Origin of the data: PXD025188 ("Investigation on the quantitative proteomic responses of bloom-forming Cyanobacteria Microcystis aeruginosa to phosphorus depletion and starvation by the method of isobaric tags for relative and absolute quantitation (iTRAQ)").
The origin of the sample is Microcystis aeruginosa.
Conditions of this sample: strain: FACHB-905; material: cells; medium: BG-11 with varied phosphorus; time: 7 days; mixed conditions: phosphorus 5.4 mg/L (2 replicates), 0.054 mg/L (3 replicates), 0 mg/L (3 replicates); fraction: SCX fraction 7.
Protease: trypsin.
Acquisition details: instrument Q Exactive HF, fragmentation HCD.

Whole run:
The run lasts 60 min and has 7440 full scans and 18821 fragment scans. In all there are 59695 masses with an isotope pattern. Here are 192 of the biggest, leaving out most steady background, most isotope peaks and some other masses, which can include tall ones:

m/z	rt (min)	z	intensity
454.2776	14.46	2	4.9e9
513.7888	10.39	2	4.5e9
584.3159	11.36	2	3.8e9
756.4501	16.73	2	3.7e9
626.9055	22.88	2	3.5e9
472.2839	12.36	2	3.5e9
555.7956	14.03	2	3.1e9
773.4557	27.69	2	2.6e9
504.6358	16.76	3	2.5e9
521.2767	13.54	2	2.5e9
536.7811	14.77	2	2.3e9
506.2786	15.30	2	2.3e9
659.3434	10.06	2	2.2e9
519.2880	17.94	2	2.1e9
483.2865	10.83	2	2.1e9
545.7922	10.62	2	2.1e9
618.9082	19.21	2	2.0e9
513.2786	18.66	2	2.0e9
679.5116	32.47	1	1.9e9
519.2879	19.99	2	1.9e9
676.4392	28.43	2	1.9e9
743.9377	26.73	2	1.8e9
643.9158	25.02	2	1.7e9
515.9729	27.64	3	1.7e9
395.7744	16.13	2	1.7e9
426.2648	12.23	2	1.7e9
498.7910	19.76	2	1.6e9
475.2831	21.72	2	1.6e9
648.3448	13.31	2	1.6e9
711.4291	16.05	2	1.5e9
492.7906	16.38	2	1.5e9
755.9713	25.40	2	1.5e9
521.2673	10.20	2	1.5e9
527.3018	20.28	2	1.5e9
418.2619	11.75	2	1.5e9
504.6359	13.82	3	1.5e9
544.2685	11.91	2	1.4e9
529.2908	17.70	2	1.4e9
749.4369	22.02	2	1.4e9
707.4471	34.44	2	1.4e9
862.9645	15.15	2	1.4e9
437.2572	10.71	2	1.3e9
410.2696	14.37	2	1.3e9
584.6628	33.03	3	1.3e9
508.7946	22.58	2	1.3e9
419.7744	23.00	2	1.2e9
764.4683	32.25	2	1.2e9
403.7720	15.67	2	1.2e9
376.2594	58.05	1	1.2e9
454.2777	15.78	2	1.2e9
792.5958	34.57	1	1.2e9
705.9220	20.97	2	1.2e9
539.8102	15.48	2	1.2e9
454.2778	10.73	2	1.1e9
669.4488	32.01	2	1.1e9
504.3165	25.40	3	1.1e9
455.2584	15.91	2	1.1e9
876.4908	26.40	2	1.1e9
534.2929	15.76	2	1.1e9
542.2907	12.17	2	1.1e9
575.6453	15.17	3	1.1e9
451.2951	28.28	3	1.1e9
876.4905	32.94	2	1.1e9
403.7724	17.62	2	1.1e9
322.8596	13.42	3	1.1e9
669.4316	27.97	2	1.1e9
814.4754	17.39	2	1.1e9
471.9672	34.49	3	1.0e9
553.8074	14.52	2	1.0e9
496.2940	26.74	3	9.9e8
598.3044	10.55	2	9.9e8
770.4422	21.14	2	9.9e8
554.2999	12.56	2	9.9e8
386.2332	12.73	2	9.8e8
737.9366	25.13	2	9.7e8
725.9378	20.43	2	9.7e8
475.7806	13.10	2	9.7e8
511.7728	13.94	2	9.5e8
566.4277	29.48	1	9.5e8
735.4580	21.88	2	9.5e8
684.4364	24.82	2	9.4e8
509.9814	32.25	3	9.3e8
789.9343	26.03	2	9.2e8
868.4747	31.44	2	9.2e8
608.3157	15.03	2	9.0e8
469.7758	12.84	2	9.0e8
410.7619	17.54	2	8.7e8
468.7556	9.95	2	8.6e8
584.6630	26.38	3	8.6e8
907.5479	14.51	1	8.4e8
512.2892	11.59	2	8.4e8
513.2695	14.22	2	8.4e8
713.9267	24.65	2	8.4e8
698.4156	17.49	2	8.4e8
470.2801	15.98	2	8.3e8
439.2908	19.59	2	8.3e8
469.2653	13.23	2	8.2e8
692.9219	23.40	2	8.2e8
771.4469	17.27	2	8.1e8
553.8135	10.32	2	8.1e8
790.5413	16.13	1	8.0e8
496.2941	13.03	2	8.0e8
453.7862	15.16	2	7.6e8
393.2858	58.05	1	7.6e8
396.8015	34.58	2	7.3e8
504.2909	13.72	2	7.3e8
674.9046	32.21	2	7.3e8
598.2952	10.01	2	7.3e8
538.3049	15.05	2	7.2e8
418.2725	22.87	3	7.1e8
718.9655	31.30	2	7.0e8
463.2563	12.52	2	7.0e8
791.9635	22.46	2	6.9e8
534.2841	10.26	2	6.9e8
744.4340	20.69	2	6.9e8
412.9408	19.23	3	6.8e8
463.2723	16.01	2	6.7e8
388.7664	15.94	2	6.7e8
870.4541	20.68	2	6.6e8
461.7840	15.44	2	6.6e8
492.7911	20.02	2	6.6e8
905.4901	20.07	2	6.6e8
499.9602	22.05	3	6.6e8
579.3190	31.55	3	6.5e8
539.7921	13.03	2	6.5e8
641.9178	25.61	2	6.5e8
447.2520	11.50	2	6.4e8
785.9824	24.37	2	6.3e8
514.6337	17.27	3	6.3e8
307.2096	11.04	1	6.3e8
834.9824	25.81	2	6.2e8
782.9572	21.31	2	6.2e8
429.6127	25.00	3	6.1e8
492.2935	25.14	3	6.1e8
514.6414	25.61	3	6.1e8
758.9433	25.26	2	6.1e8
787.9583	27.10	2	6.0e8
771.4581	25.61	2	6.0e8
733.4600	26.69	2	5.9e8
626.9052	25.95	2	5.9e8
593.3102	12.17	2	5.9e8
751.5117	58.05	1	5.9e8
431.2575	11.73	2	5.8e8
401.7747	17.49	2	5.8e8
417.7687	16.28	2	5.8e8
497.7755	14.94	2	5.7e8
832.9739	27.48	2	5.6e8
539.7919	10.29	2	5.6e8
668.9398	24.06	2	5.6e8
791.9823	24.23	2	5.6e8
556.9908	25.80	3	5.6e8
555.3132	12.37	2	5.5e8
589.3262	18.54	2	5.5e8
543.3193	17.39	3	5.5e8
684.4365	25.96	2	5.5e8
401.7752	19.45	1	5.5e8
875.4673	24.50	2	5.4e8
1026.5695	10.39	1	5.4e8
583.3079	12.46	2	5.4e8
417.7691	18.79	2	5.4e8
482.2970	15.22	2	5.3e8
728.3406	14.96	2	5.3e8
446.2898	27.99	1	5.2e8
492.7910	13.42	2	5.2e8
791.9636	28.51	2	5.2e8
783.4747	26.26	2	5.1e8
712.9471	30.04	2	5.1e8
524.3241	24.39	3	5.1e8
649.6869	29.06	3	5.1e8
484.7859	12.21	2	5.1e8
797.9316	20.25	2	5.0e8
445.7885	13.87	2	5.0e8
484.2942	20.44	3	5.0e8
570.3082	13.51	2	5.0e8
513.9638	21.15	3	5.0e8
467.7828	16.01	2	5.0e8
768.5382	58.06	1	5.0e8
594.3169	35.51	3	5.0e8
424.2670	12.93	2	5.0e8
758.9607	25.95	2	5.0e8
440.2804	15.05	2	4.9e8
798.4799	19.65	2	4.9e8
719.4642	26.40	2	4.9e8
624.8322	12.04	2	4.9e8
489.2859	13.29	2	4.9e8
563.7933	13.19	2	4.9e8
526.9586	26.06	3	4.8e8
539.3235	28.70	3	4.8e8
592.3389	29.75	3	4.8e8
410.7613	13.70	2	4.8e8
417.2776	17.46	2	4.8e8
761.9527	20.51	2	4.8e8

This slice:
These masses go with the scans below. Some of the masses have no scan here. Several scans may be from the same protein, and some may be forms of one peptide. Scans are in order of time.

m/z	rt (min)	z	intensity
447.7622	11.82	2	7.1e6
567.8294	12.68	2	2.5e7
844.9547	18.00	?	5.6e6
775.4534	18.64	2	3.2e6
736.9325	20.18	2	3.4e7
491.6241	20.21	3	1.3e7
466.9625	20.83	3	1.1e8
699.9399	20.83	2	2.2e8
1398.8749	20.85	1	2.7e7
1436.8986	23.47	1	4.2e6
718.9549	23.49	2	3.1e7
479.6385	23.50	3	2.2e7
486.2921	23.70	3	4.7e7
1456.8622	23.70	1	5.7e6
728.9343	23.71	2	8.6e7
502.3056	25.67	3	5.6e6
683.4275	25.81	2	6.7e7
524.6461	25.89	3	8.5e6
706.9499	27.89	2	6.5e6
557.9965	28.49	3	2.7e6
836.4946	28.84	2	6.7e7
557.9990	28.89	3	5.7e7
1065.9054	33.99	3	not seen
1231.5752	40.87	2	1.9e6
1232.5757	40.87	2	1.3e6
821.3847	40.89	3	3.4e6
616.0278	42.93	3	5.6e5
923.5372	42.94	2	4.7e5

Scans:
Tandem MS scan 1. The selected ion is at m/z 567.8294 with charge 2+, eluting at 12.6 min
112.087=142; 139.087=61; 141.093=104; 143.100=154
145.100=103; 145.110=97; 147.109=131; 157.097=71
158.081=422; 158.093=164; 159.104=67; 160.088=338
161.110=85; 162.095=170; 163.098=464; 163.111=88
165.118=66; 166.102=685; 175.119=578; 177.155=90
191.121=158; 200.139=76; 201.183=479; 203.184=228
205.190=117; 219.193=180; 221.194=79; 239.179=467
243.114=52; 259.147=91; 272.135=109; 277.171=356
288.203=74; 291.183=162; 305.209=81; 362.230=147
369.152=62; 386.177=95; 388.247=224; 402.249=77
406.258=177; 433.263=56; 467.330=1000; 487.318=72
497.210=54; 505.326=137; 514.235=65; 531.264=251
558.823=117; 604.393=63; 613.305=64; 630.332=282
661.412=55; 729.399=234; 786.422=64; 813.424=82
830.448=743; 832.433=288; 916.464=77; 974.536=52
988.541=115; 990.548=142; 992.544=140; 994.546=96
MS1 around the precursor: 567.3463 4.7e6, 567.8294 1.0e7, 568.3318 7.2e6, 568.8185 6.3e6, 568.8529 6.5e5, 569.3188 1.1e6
Shortlist: {"[+304.2054]-TVVGANNR": "99%"}
Fragment ions: 112.087 imm. R-NH3, 158.093 y1-NH3, 175.119 y1, 272.135 y2-NH3, 305.209 intact tag, 386.177 y3-NH3, 406.258 b1, 487.318 b2-H2O, 505.326 b2, 514.235 y5-NH3, 531.264 y5, 558.823 prec-H2O^2+, 604.393 b3, 613.305 y6-NH3, 630.332 y6, 661.412 b4, 729.399 y7

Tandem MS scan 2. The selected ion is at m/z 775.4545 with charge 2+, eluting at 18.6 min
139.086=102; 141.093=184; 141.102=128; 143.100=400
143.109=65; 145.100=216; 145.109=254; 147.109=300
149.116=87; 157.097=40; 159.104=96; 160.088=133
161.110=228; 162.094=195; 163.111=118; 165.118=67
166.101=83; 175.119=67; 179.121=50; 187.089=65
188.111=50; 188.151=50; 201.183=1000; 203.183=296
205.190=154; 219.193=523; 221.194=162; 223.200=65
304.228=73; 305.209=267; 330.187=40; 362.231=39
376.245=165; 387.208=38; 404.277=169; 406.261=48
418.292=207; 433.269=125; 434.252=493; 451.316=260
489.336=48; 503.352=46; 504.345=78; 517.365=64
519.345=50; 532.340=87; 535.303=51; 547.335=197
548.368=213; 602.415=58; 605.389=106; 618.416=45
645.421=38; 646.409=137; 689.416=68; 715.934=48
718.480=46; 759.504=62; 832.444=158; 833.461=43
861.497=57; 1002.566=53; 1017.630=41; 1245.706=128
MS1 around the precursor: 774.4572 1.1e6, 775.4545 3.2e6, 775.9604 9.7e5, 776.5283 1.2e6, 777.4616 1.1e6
Shortlist: {"[+304.2054]-VVGEPDTPK[+304.2054]": "60%"}
Fragment ions: 305.209 intact tag, 404.277 b1, 451.316 y1, 503.352 b2, 548.368 y2, 689.416 b4, 861.497 y5

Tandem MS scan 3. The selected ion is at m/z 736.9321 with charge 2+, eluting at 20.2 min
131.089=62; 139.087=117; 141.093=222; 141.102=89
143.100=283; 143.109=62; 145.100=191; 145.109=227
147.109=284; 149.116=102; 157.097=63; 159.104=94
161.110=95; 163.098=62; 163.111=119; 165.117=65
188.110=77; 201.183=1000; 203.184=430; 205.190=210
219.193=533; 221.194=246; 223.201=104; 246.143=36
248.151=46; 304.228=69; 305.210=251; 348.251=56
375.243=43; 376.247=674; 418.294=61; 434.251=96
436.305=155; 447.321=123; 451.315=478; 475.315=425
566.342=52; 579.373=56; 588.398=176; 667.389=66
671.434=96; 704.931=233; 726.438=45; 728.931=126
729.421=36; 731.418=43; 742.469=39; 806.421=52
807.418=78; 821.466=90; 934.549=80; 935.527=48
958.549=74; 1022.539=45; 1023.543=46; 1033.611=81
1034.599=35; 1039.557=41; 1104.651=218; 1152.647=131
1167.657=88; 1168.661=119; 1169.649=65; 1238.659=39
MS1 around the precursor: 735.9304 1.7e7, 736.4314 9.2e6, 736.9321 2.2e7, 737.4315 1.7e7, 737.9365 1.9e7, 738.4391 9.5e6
Shortlist: {"[+304.2054]-AVLM[+15.9949]ATDK[+304.2054]": "99%"}
Fragment ions: 305.210 intact tag, 348.251 a1, 376.247 b1, 447.321 a2, 451.315 y1, 475.315 b2, 566.342 y2, 588.398 b3, 667.389 y3, 671.434 b4-CH4SO, 704.931 prec-CH4SO^2+, 742.469 b5-CH4SO, 821.466 y5-CH4SO, 934.549 y6-CH4SO, 958.549 b7-CH4SO, 1022.539 b7, 1023.543 b7 M+1, 1033.611 y7-CH4SO

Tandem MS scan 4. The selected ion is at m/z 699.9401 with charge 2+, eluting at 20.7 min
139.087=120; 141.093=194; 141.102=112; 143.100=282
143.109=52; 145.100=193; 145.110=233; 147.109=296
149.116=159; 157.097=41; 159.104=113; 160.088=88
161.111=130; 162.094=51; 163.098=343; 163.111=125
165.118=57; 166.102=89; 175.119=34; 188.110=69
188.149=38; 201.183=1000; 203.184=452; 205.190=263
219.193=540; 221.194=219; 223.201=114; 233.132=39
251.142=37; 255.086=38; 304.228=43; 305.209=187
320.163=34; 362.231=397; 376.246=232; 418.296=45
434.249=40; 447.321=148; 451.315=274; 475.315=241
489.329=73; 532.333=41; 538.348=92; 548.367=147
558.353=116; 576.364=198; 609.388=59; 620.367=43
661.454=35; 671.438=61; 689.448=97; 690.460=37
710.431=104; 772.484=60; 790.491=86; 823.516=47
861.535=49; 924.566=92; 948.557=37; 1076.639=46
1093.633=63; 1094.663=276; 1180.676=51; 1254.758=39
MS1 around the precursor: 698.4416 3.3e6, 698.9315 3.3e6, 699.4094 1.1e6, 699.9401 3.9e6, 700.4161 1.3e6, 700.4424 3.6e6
Shortlist: {"[+304.2054]-GITITASK[+304.2054]": "95%"}
Fragment ions: 305.209 intact tag, 362.231 b1, 447.321 a2, 451.315 y1, 475.315 b2, 538.348 y2, 548.367 a3, 558.353 b3-H2O, 576.364 b3, 609.388 y3, 661.454 a4, 671.438 b4-H2O, 689.448 b4, 710.431 y4, 772.484 b5-H2O, 790.491 b5, 823.516 y5, 861.535 b6, 924.566 y6, 948.557 b7

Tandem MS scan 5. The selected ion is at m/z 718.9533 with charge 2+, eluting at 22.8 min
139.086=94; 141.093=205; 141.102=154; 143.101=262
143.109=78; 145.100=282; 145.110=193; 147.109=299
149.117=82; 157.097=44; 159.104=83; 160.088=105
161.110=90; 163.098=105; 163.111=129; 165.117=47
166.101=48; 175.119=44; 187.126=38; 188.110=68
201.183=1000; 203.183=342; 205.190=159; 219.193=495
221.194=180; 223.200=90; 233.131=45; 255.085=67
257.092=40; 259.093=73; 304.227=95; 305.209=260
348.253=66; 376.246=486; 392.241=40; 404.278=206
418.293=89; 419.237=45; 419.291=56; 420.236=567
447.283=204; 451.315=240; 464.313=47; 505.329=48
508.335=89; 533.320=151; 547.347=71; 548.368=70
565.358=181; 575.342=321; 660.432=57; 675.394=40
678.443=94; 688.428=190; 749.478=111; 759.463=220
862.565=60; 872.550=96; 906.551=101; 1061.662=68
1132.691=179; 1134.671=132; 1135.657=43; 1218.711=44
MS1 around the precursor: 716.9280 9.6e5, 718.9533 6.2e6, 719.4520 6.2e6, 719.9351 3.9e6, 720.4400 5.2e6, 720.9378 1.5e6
Shortlist: {"[+304.2054]-AAQLALGGK[+304.2054]": "99%"}
Fragment ions: 305.209 intact tag, 348.253 a1, 376.246 b1, 419.291 a2, 447.283 b2, 451.315 y1, 508.335 y2, 547.347 a3, 565.358 y3, 575.342 b3, 660.432 y4-H2O, 678.443 y4, 688.428 b4, 749.478 y5, 759.463 b5, 862.565 y6, 872.550 b6, 1061.662 y8

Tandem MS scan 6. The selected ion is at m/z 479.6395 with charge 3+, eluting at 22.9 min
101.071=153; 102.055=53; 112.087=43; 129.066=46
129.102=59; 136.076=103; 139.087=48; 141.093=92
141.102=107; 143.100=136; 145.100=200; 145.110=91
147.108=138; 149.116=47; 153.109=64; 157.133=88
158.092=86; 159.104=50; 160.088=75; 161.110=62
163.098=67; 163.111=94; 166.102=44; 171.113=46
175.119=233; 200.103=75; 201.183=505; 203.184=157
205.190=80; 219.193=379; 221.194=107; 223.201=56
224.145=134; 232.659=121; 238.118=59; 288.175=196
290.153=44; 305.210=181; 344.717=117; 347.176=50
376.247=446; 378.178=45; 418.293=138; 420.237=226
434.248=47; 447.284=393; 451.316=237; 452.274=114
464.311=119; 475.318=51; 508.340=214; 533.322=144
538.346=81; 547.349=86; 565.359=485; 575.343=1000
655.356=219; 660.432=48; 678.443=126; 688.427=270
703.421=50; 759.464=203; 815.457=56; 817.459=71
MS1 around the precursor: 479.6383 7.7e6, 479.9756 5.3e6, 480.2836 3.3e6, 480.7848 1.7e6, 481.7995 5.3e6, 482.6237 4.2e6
Same neutral mass as scan 5, in a different charge state and at about the same time. Recurring here: scan 5's b2, b3, b4, b5, y1, y2, y3 and y4.
Shortlist: {"[+304.2054]-AAQLALGGK[+304.2054]": "99%"}
Fragment ions: 101.071 imm. Q, 305.210 intact tag, 376.247 b1, 447.284 b2, 451.316 y1, 508.340 y2, 547.349 a3, 565.359 y3, 575.343 b3, 660.432 y4-H2O, 678.443 y4, 688.427 b4, 759.464 b5

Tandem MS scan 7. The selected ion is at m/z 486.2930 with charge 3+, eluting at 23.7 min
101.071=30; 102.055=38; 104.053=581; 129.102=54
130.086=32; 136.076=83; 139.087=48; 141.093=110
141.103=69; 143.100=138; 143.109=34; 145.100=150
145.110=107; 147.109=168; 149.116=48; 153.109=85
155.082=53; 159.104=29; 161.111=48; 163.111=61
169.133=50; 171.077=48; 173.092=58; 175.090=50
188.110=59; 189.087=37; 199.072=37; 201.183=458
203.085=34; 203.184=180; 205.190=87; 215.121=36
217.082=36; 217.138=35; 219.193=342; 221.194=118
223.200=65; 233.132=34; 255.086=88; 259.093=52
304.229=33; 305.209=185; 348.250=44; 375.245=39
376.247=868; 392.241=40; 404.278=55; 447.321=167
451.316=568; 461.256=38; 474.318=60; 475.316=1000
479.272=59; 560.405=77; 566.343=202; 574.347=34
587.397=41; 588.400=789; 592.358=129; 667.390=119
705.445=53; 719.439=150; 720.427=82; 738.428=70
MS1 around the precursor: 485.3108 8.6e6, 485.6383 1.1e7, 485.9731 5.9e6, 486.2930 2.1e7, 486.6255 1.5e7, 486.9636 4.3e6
Compared with scan 3, this peptide measures about 15.99 Da lighter. The peaks in common include that scan's b1, b2, b3, y1, y2 and y3.
Shortlist: {"[+304.2054]-AVLMATDK[+304.2054]": "99%"}
Fragment ions: 104.053 imm. M, 155.082 internal AT-H2O, 173.092 internal AT, 175.090 internal MA-CO, 189.087 internal TD-CO, 199.072 internal TD-H2O, 203.085 internal MA, 217.082 internal TD, 305.209 intact tag, 348.250 a1, 376.247 b1, 447.321 a2, 451.316 y1, 475.316 b2, 560.405 a3, 566.343 y2, 588.400 b3, 667.390 y3, 719.439 b4, 738.428 y4

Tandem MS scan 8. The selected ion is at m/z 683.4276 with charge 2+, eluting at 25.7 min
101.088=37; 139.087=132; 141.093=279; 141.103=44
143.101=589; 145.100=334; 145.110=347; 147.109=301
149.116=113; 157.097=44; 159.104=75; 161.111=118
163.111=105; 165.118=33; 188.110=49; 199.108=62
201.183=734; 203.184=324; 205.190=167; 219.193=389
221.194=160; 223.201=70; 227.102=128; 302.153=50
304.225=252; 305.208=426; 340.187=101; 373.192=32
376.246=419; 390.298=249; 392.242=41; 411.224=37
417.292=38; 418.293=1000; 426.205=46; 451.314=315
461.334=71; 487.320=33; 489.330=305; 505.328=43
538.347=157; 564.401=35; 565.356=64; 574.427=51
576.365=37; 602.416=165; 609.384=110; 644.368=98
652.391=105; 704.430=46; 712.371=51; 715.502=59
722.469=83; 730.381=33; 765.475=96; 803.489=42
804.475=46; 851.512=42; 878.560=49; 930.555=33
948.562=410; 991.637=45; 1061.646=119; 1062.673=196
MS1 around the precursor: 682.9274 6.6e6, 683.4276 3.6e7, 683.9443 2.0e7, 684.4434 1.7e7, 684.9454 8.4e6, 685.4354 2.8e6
Shortlist: {"[+304.2054]-LPELASK[+304.2054]": "95%"}
Fragment ions: 340.187 internal PEL, 390.298 a1, 411.224 internal PELA, 418.293 b1, 451.314 y1, 538.347 y2, 609.384 y3, 722.469 y4, 851.512 y5, 930.555 y6-H2O, 948.562 y6

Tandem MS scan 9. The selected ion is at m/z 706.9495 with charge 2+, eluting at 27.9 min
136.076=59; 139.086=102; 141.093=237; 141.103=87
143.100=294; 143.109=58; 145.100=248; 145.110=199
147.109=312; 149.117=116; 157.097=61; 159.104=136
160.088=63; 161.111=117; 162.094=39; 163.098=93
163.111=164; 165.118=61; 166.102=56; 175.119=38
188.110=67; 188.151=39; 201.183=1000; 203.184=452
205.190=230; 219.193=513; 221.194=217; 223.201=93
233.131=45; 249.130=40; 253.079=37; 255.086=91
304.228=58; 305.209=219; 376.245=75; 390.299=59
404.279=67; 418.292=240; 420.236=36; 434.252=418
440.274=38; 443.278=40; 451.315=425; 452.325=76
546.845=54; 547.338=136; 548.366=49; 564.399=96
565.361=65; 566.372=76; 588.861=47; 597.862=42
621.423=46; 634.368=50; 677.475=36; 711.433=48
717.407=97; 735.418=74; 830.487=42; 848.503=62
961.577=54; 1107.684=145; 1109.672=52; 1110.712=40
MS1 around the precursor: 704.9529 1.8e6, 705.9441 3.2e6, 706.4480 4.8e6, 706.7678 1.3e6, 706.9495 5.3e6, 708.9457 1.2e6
Shortlist: {"[+304.2054]-EISTILK[+304.2054] via the M+1 peak": "99%"}
Fragment ions: 305.209 intact tag, 434.252 b1, 451.315 y1, 547.338 b2, 564.399 y2, 634.368 b3, 677.475 y3, 717.407 b4-H2O, 735.418 b4, 830.487 b5-H2O, 848.503 b5, 961.577 b6

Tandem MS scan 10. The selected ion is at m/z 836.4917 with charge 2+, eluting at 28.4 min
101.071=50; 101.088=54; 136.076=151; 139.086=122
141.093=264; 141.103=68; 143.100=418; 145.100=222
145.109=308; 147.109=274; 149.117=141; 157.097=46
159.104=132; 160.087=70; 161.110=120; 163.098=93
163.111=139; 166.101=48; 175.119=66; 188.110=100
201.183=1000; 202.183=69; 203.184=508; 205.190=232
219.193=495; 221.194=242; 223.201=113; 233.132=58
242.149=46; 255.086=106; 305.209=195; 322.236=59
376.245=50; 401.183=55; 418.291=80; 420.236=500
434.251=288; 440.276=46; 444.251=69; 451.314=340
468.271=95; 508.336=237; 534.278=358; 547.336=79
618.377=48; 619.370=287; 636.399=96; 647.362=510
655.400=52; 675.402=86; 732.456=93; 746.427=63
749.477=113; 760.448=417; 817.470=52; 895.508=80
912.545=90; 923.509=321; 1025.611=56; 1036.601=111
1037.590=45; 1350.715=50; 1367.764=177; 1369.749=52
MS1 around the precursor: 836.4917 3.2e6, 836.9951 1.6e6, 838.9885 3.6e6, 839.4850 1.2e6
Shortlist: {"[+304.2054]-DNLLYIQGK[+304.2054]": "99%"}
Fragment ions: 101.071 imm. Q, 136.076 imm. Y, 305.209 intact tag, 420.236 b1, 451.314 y1, 508.336 y2, 534.278 b2, 619.370 a3, 636.399 y3, 647.362 b3, 732.456 y4-NH3, 749.477 y4, 760.448 b4, 895.508 y5-NH3, 912.545 y5, 923.509 b5, 1025.611 y6, 1036.601 b6

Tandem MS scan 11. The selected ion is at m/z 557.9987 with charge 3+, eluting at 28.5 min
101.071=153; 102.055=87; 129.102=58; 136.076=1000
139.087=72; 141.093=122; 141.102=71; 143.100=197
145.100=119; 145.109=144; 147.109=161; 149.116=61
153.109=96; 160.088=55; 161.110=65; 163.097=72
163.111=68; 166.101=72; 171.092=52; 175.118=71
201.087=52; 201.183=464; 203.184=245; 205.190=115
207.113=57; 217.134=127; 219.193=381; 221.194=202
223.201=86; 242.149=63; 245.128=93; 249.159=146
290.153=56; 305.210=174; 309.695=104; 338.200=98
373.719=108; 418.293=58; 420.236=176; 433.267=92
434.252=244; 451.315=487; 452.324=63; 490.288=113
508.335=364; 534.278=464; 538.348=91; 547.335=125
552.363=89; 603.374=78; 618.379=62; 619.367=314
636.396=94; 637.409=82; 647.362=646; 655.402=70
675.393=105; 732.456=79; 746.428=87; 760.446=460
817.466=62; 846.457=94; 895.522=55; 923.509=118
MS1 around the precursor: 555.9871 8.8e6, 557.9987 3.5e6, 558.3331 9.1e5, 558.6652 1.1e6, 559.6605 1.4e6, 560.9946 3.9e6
Same neutral mass as scan 10, in a different charge state and at about the same time. Recurring here: that scan's b1, b2, b3, b4, b5, y1, y2 and y3.
Shortlist: {"[+304.2054]-DNLLYIQGK[+304.2054]": "99%"}
Fragment ions: 101.071 imm. Q, 136.076 imm. Y, 242.149 internal IQ, 305.210 intact tag, 420.236 b1, 451.315 y1, 508.335 y2, 534.278 b2, 618.379 y3-H2O, 619.367 a3, 636.396 y3, 647.362 b3, 732.456 y4-NH3, 760.446 b4, 923.509 b5

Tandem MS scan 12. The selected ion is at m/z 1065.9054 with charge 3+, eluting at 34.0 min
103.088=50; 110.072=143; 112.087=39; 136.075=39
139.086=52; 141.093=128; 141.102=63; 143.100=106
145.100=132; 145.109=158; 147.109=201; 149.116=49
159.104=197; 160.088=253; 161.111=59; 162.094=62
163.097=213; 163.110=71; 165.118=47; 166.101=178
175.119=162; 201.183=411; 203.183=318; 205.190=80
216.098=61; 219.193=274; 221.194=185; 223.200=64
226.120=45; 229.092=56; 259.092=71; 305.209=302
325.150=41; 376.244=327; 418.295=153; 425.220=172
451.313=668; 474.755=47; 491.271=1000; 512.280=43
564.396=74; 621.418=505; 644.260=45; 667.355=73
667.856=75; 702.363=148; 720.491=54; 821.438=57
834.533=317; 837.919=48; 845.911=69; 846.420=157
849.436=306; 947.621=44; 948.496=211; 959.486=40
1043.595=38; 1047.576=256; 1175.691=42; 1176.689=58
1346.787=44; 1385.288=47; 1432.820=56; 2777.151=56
Shortlist: {"[+304.2054]-ADPNFVVTNADGNAASGINNINVGLK[+304.2054] via the M+2 peak": "95%"}
Fragment ions: 229.092 internal NN, 305.209 intact tag, 376.244 b1, 451.313 y1, 491.271 b2, 564.396 y2, 621.418 y3, 702.363 b4, 720.491 y4, 821.438 a5, 834.533 y5, 849.436 b5, 947.621 y6, 948.496 b6, 1047.576 b7, 1175.691 y8, 1176.689 y8 M+1, 1432.820 y11

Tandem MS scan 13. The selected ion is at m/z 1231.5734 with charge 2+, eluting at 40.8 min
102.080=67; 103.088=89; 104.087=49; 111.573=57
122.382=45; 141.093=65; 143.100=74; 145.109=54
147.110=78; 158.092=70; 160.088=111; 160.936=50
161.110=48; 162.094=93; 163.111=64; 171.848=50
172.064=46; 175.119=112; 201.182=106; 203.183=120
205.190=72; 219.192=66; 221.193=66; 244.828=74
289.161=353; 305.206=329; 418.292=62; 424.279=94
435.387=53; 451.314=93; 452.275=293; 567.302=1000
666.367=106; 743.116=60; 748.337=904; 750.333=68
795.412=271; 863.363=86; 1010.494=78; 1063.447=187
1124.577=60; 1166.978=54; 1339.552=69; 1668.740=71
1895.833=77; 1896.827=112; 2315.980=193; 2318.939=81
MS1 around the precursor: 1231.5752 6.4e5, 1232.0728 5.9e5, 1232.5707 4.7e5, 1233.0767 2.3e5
Shortlist: {"[+304.2054]-FDVETNLFEAEDAVC[+57.0215]EGGR": "99%"}
Fragment ions: 158.092 y1-NH3, 175.119 y1, 289.161 y3, 424.279 a1, 452.275 b1, 567.302 b2, 666.367 b3, 748.337 y7, 795.412 b4, 863.363 y8, 1010.494 b6, 1063.447 y10, 1339.552 y12, 1895.833 y17, 1896.827 y17 M+1

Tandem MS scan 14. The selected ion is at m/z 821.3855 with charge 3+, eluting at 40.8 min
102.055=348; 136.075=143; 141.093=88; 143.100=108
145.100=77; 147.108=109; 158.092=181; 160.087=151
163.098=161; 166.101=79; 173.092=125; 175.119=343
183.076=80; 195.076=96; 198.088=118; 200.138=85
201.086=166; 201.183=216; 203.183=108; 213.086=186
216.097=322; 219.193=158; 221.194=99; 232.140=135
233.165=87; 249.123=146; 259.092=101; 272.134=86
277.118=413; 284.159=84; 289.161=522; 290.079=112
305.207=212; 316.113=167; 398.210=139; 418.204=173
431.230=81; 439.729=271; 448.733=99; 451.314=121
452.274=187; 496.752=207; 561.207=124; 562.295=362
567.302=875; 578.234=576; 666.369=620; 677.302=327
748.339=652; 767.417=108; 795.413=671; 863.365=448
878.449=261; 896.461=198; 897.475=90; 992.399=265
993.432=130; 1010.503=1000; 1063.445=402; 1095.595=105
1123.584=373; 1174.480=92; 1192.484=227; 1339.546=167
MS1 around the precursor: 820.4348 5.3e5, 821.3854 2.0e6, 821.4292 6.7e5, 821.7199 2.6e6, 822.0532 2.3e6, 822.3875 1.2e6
Same neutral mass as scan 13, at another charge and at about the same time. Shared peaks include that scan's b4, b6, y1, y3, y7, y8, y10 and y12.
Shortlist: {"[+304.2054]-FDVETNLFEAEDAVC[+57.0215]EGGR": "99%"}
Fragment ions: 102.055 imm. E, 158.092 y1-NH3, 173.092 internal EA-CO, 175.119 y1, 183.076 internal EA-H2O, 198.088 internal TN-H2O, 201.086 internal EA, 216.097 internal TN, 232.140 y2, 249.123 internal FE-CO, 272.134 y3-NH3, 277.118 internal FE, 289.161 y3, 290.079 internal C[+57.0215]E, 316.113 internal AED, 418.204 y4, 452.274 b1, 561.207 y5-NH3, 567.302 b2, 578.234 y5, 666.369 b3, 677.302 y6, 748.339 y7, 767.417 a4, 795.413 b4, 863.365 y8, 878.449 b5-H2O, 896.461 b5, 992.399 y9, 1010.503 b6, 1063.445 y10, 1095.595 a7, 1123.584 b7, 1174.480 y11-H2O, 1192.484 y11, 1339.546 y12

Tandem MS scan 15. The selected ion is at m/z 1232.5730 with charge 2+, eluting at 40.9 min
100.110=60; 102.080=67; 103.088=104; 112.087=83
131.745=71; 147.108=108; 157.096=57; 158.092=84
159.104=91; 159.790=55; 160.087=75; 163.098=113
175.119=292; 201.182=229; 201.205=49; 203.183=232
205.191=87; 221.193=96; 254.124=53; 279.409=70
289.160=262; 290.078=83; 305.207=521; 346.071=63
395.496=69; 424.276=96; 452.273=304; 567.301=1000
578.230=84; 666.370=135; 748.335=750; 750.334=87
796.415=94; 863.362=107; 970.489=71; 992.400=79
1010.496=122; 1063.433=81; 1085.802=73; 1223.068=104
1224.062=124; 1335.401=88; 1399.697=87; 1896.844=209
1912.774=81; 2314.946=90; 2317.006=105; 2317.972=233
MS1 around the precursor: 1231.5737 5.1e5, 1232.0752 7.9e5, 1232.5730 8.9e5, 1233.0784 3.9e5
Shortlist: {"[+304.2054]-FDVETNLFEAEDAVC[+57.0215]EGGR via the M+2 peak": "99%"}
Fragment ions: 112.087 imm. R-NH3, 158.092 y1-NH3, 175.119 y1, 289.160 y3, 290.078 internal C[+57.0215]E, 424.276 a1, 452.273 b1, 567.301 b2, 578.230 y5, 666.370 b3, 748.335 y7, 863.362 y8, 992.400 y9, 1010.496 b6, 1063.433 y10, 1223.068 prec-NH3^2+, 1399.697 b9

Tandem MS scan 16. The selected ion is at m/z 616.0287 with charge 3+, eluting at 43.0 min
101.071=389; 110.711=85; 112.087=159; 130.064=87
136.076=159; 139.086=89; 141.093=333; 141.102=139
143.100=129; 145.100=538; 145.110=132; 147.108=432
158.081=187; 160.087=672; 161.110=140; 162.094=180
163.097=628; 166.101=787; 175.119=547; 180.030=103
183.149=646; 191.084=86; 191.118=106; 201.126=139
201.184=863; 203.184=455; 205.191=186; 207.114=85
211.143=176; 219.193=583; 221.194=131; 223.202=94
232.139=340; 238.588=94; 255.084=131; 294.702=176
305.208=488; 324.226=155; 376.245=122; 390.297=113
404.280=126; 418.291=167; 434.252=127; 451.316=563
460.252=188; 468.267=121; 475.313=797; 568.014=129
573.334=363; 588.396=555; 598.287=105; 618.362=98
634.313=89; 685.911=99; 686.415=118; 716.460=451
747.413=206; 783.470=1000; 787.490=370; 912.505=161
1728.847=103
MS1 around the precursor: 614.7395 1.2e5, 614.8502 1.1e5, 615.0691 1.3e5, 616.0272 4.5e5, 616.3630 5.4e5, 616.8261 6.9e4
Shortlist: {"[+304.2054]-LGIQAFEPILVEGR": "99%"}
Fragment ions: 101.071 imm. Q, 112.087 imm. R-NH3, 175.119 y1, 232.139 y2, 305.208 intact tag, 324.226 internal PIL, 390.297 a1, 418.291 b1, 460.252 y4, 475.313 b2, 573.334 y5, 588.396 b3, 686.415 y6, 716.460 b4, 783.470 y7, 787.490 b5, 912.505 y8

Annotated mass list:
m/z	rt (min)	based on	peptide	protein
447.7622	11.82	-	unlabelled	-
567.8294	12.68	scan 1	[+304.2054]-TVVGANNR	rpoC1
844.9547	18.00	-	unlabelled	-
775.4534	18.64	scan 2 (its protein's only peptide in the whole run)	[+304.2054]-VVGEPDTPK[+304.2054] (uncertain)	Uncharacterized protein (B0JFV2), if the peptide is right (rests on one peptide)
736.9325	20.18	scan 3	[+304.2054]-AVLM[+15.9949]ATDK[+304.2054]	Transketolase, central region (B0JR93)
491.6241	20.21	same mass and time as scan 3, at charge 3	[+304.2054]-AVLM[+15.9949]ATDK[+304.2054]	Transketolase, central region (B0JR93)
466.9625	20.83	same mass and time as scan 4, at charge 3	[+304.2054]-GITITASK[+304.2054]	Transketolase, central region (B0JR93)
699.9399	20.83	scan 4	[+304.2054]-GITITASK[+304.2054]	Transketolase, central region (B0JR93)
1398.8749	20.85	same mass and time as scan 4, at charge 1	[+304.2054]-GITITASK[+304.2054]	Transketolase, central region (B0JR93)
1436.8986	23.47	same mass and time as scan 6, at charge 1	[+304.2054]-AAQLALGGK[+304.2054]	Transketolase, central region (B0JR93)
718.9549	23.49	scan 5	[+304.2054]-AAQLALGGK[+304.2054]	Transketolase, central region (B0JR93)
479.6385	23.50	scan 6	[+304.2054]-AAQLALGGK[+304.2054]	Transketolase, central region (B0JR93)
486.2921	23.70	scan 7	[+304.2054]-AVLMATDK[+304.2054]	Transketolase, central region (B0JR93)
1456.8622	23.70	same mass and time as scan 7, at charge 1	[+304.2054]-AVLMATDK[+304.2054]	Transketolase, central region (B0JR93)
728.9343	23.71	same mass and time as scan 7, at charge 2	[+304.2054]-AVLMATDK[+304.2054]	Transketolase, central region (B0JR93)
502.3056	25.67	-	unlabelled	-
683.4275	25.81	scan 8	[+304.2054]-LPELASK[+304.2054]	Glycogen phosphorylase (B0JNB5)
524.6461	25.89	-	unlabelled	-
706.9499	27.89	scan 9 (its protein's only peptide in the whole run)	[+304.2054]-EISTILK[+304.2054] via the M+1 peak	Helicase HerA central domain-containing protein (B0JUT2) (rests on one peptide)
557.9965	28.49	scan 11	[+304.2054]-DNLLYIQGK[+304.2054]	Glycogen phosphorylase (B0JNB5)
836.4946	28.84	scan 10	[+304.2054]-DNLLYIQGK[+304.2054]	Glycogen phosphorylase (B0JNB5)
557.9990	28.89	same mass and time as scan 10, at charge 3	[+304.2054]-DNLLYIQGK[+304.2054]	Glycogen phosphorylase (B0JNB5)
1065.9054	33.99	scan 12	[+304.2054]-ADPNFVVTNADGNAASGINNINVGLK[+304.2054] via the M+2 peak	Transketolase, central region (B0JR93)
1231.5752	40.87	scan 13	[+304.2054]-FDVETNLFEAEDAVC[+57.0215]EGGR	PepSY domain-containing protein (B0JR46)
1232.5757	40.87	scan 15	[+304.2054]-FDVETNLFEAEDAVC[+57.0215]EGGR via the M+2 peak	PepSY domain-containing protein (B0JR46)
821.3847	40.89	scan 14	[+304.2054]-FDVETNLFEAEDAVC[+57.0215]EGGR	PepSY domain-containing protein (B0JR46)
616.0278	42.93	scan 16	[+304.2054]-LGIQAFEPILVEGR	rpoC1
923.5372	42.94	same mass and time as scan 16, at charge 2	[+304.2054]-LGIQAFEPILVEGR	rpoC1

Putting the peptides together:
- Scans 1 and 16: 2 peptides of DNA-directed RNA polymerase subunit gamma (rpoC1, B0JSN9). These scans cover residues 322-329 and 439-452 of its 626 residues.
- Scans 3, 4, 5, 6, 7 and 12: 4 peptides of Transketolase, central region (MAE_41400, B0JR93). These scans cover residues 277-293, 403-428 and 563-570 of its 732 residues.
- Scans 8, 10 and 11: 2 peptides of Glycogen phosphorylase (MAE_04570, B0JNB5). These scans cover residues 33-48 of its 118 residues.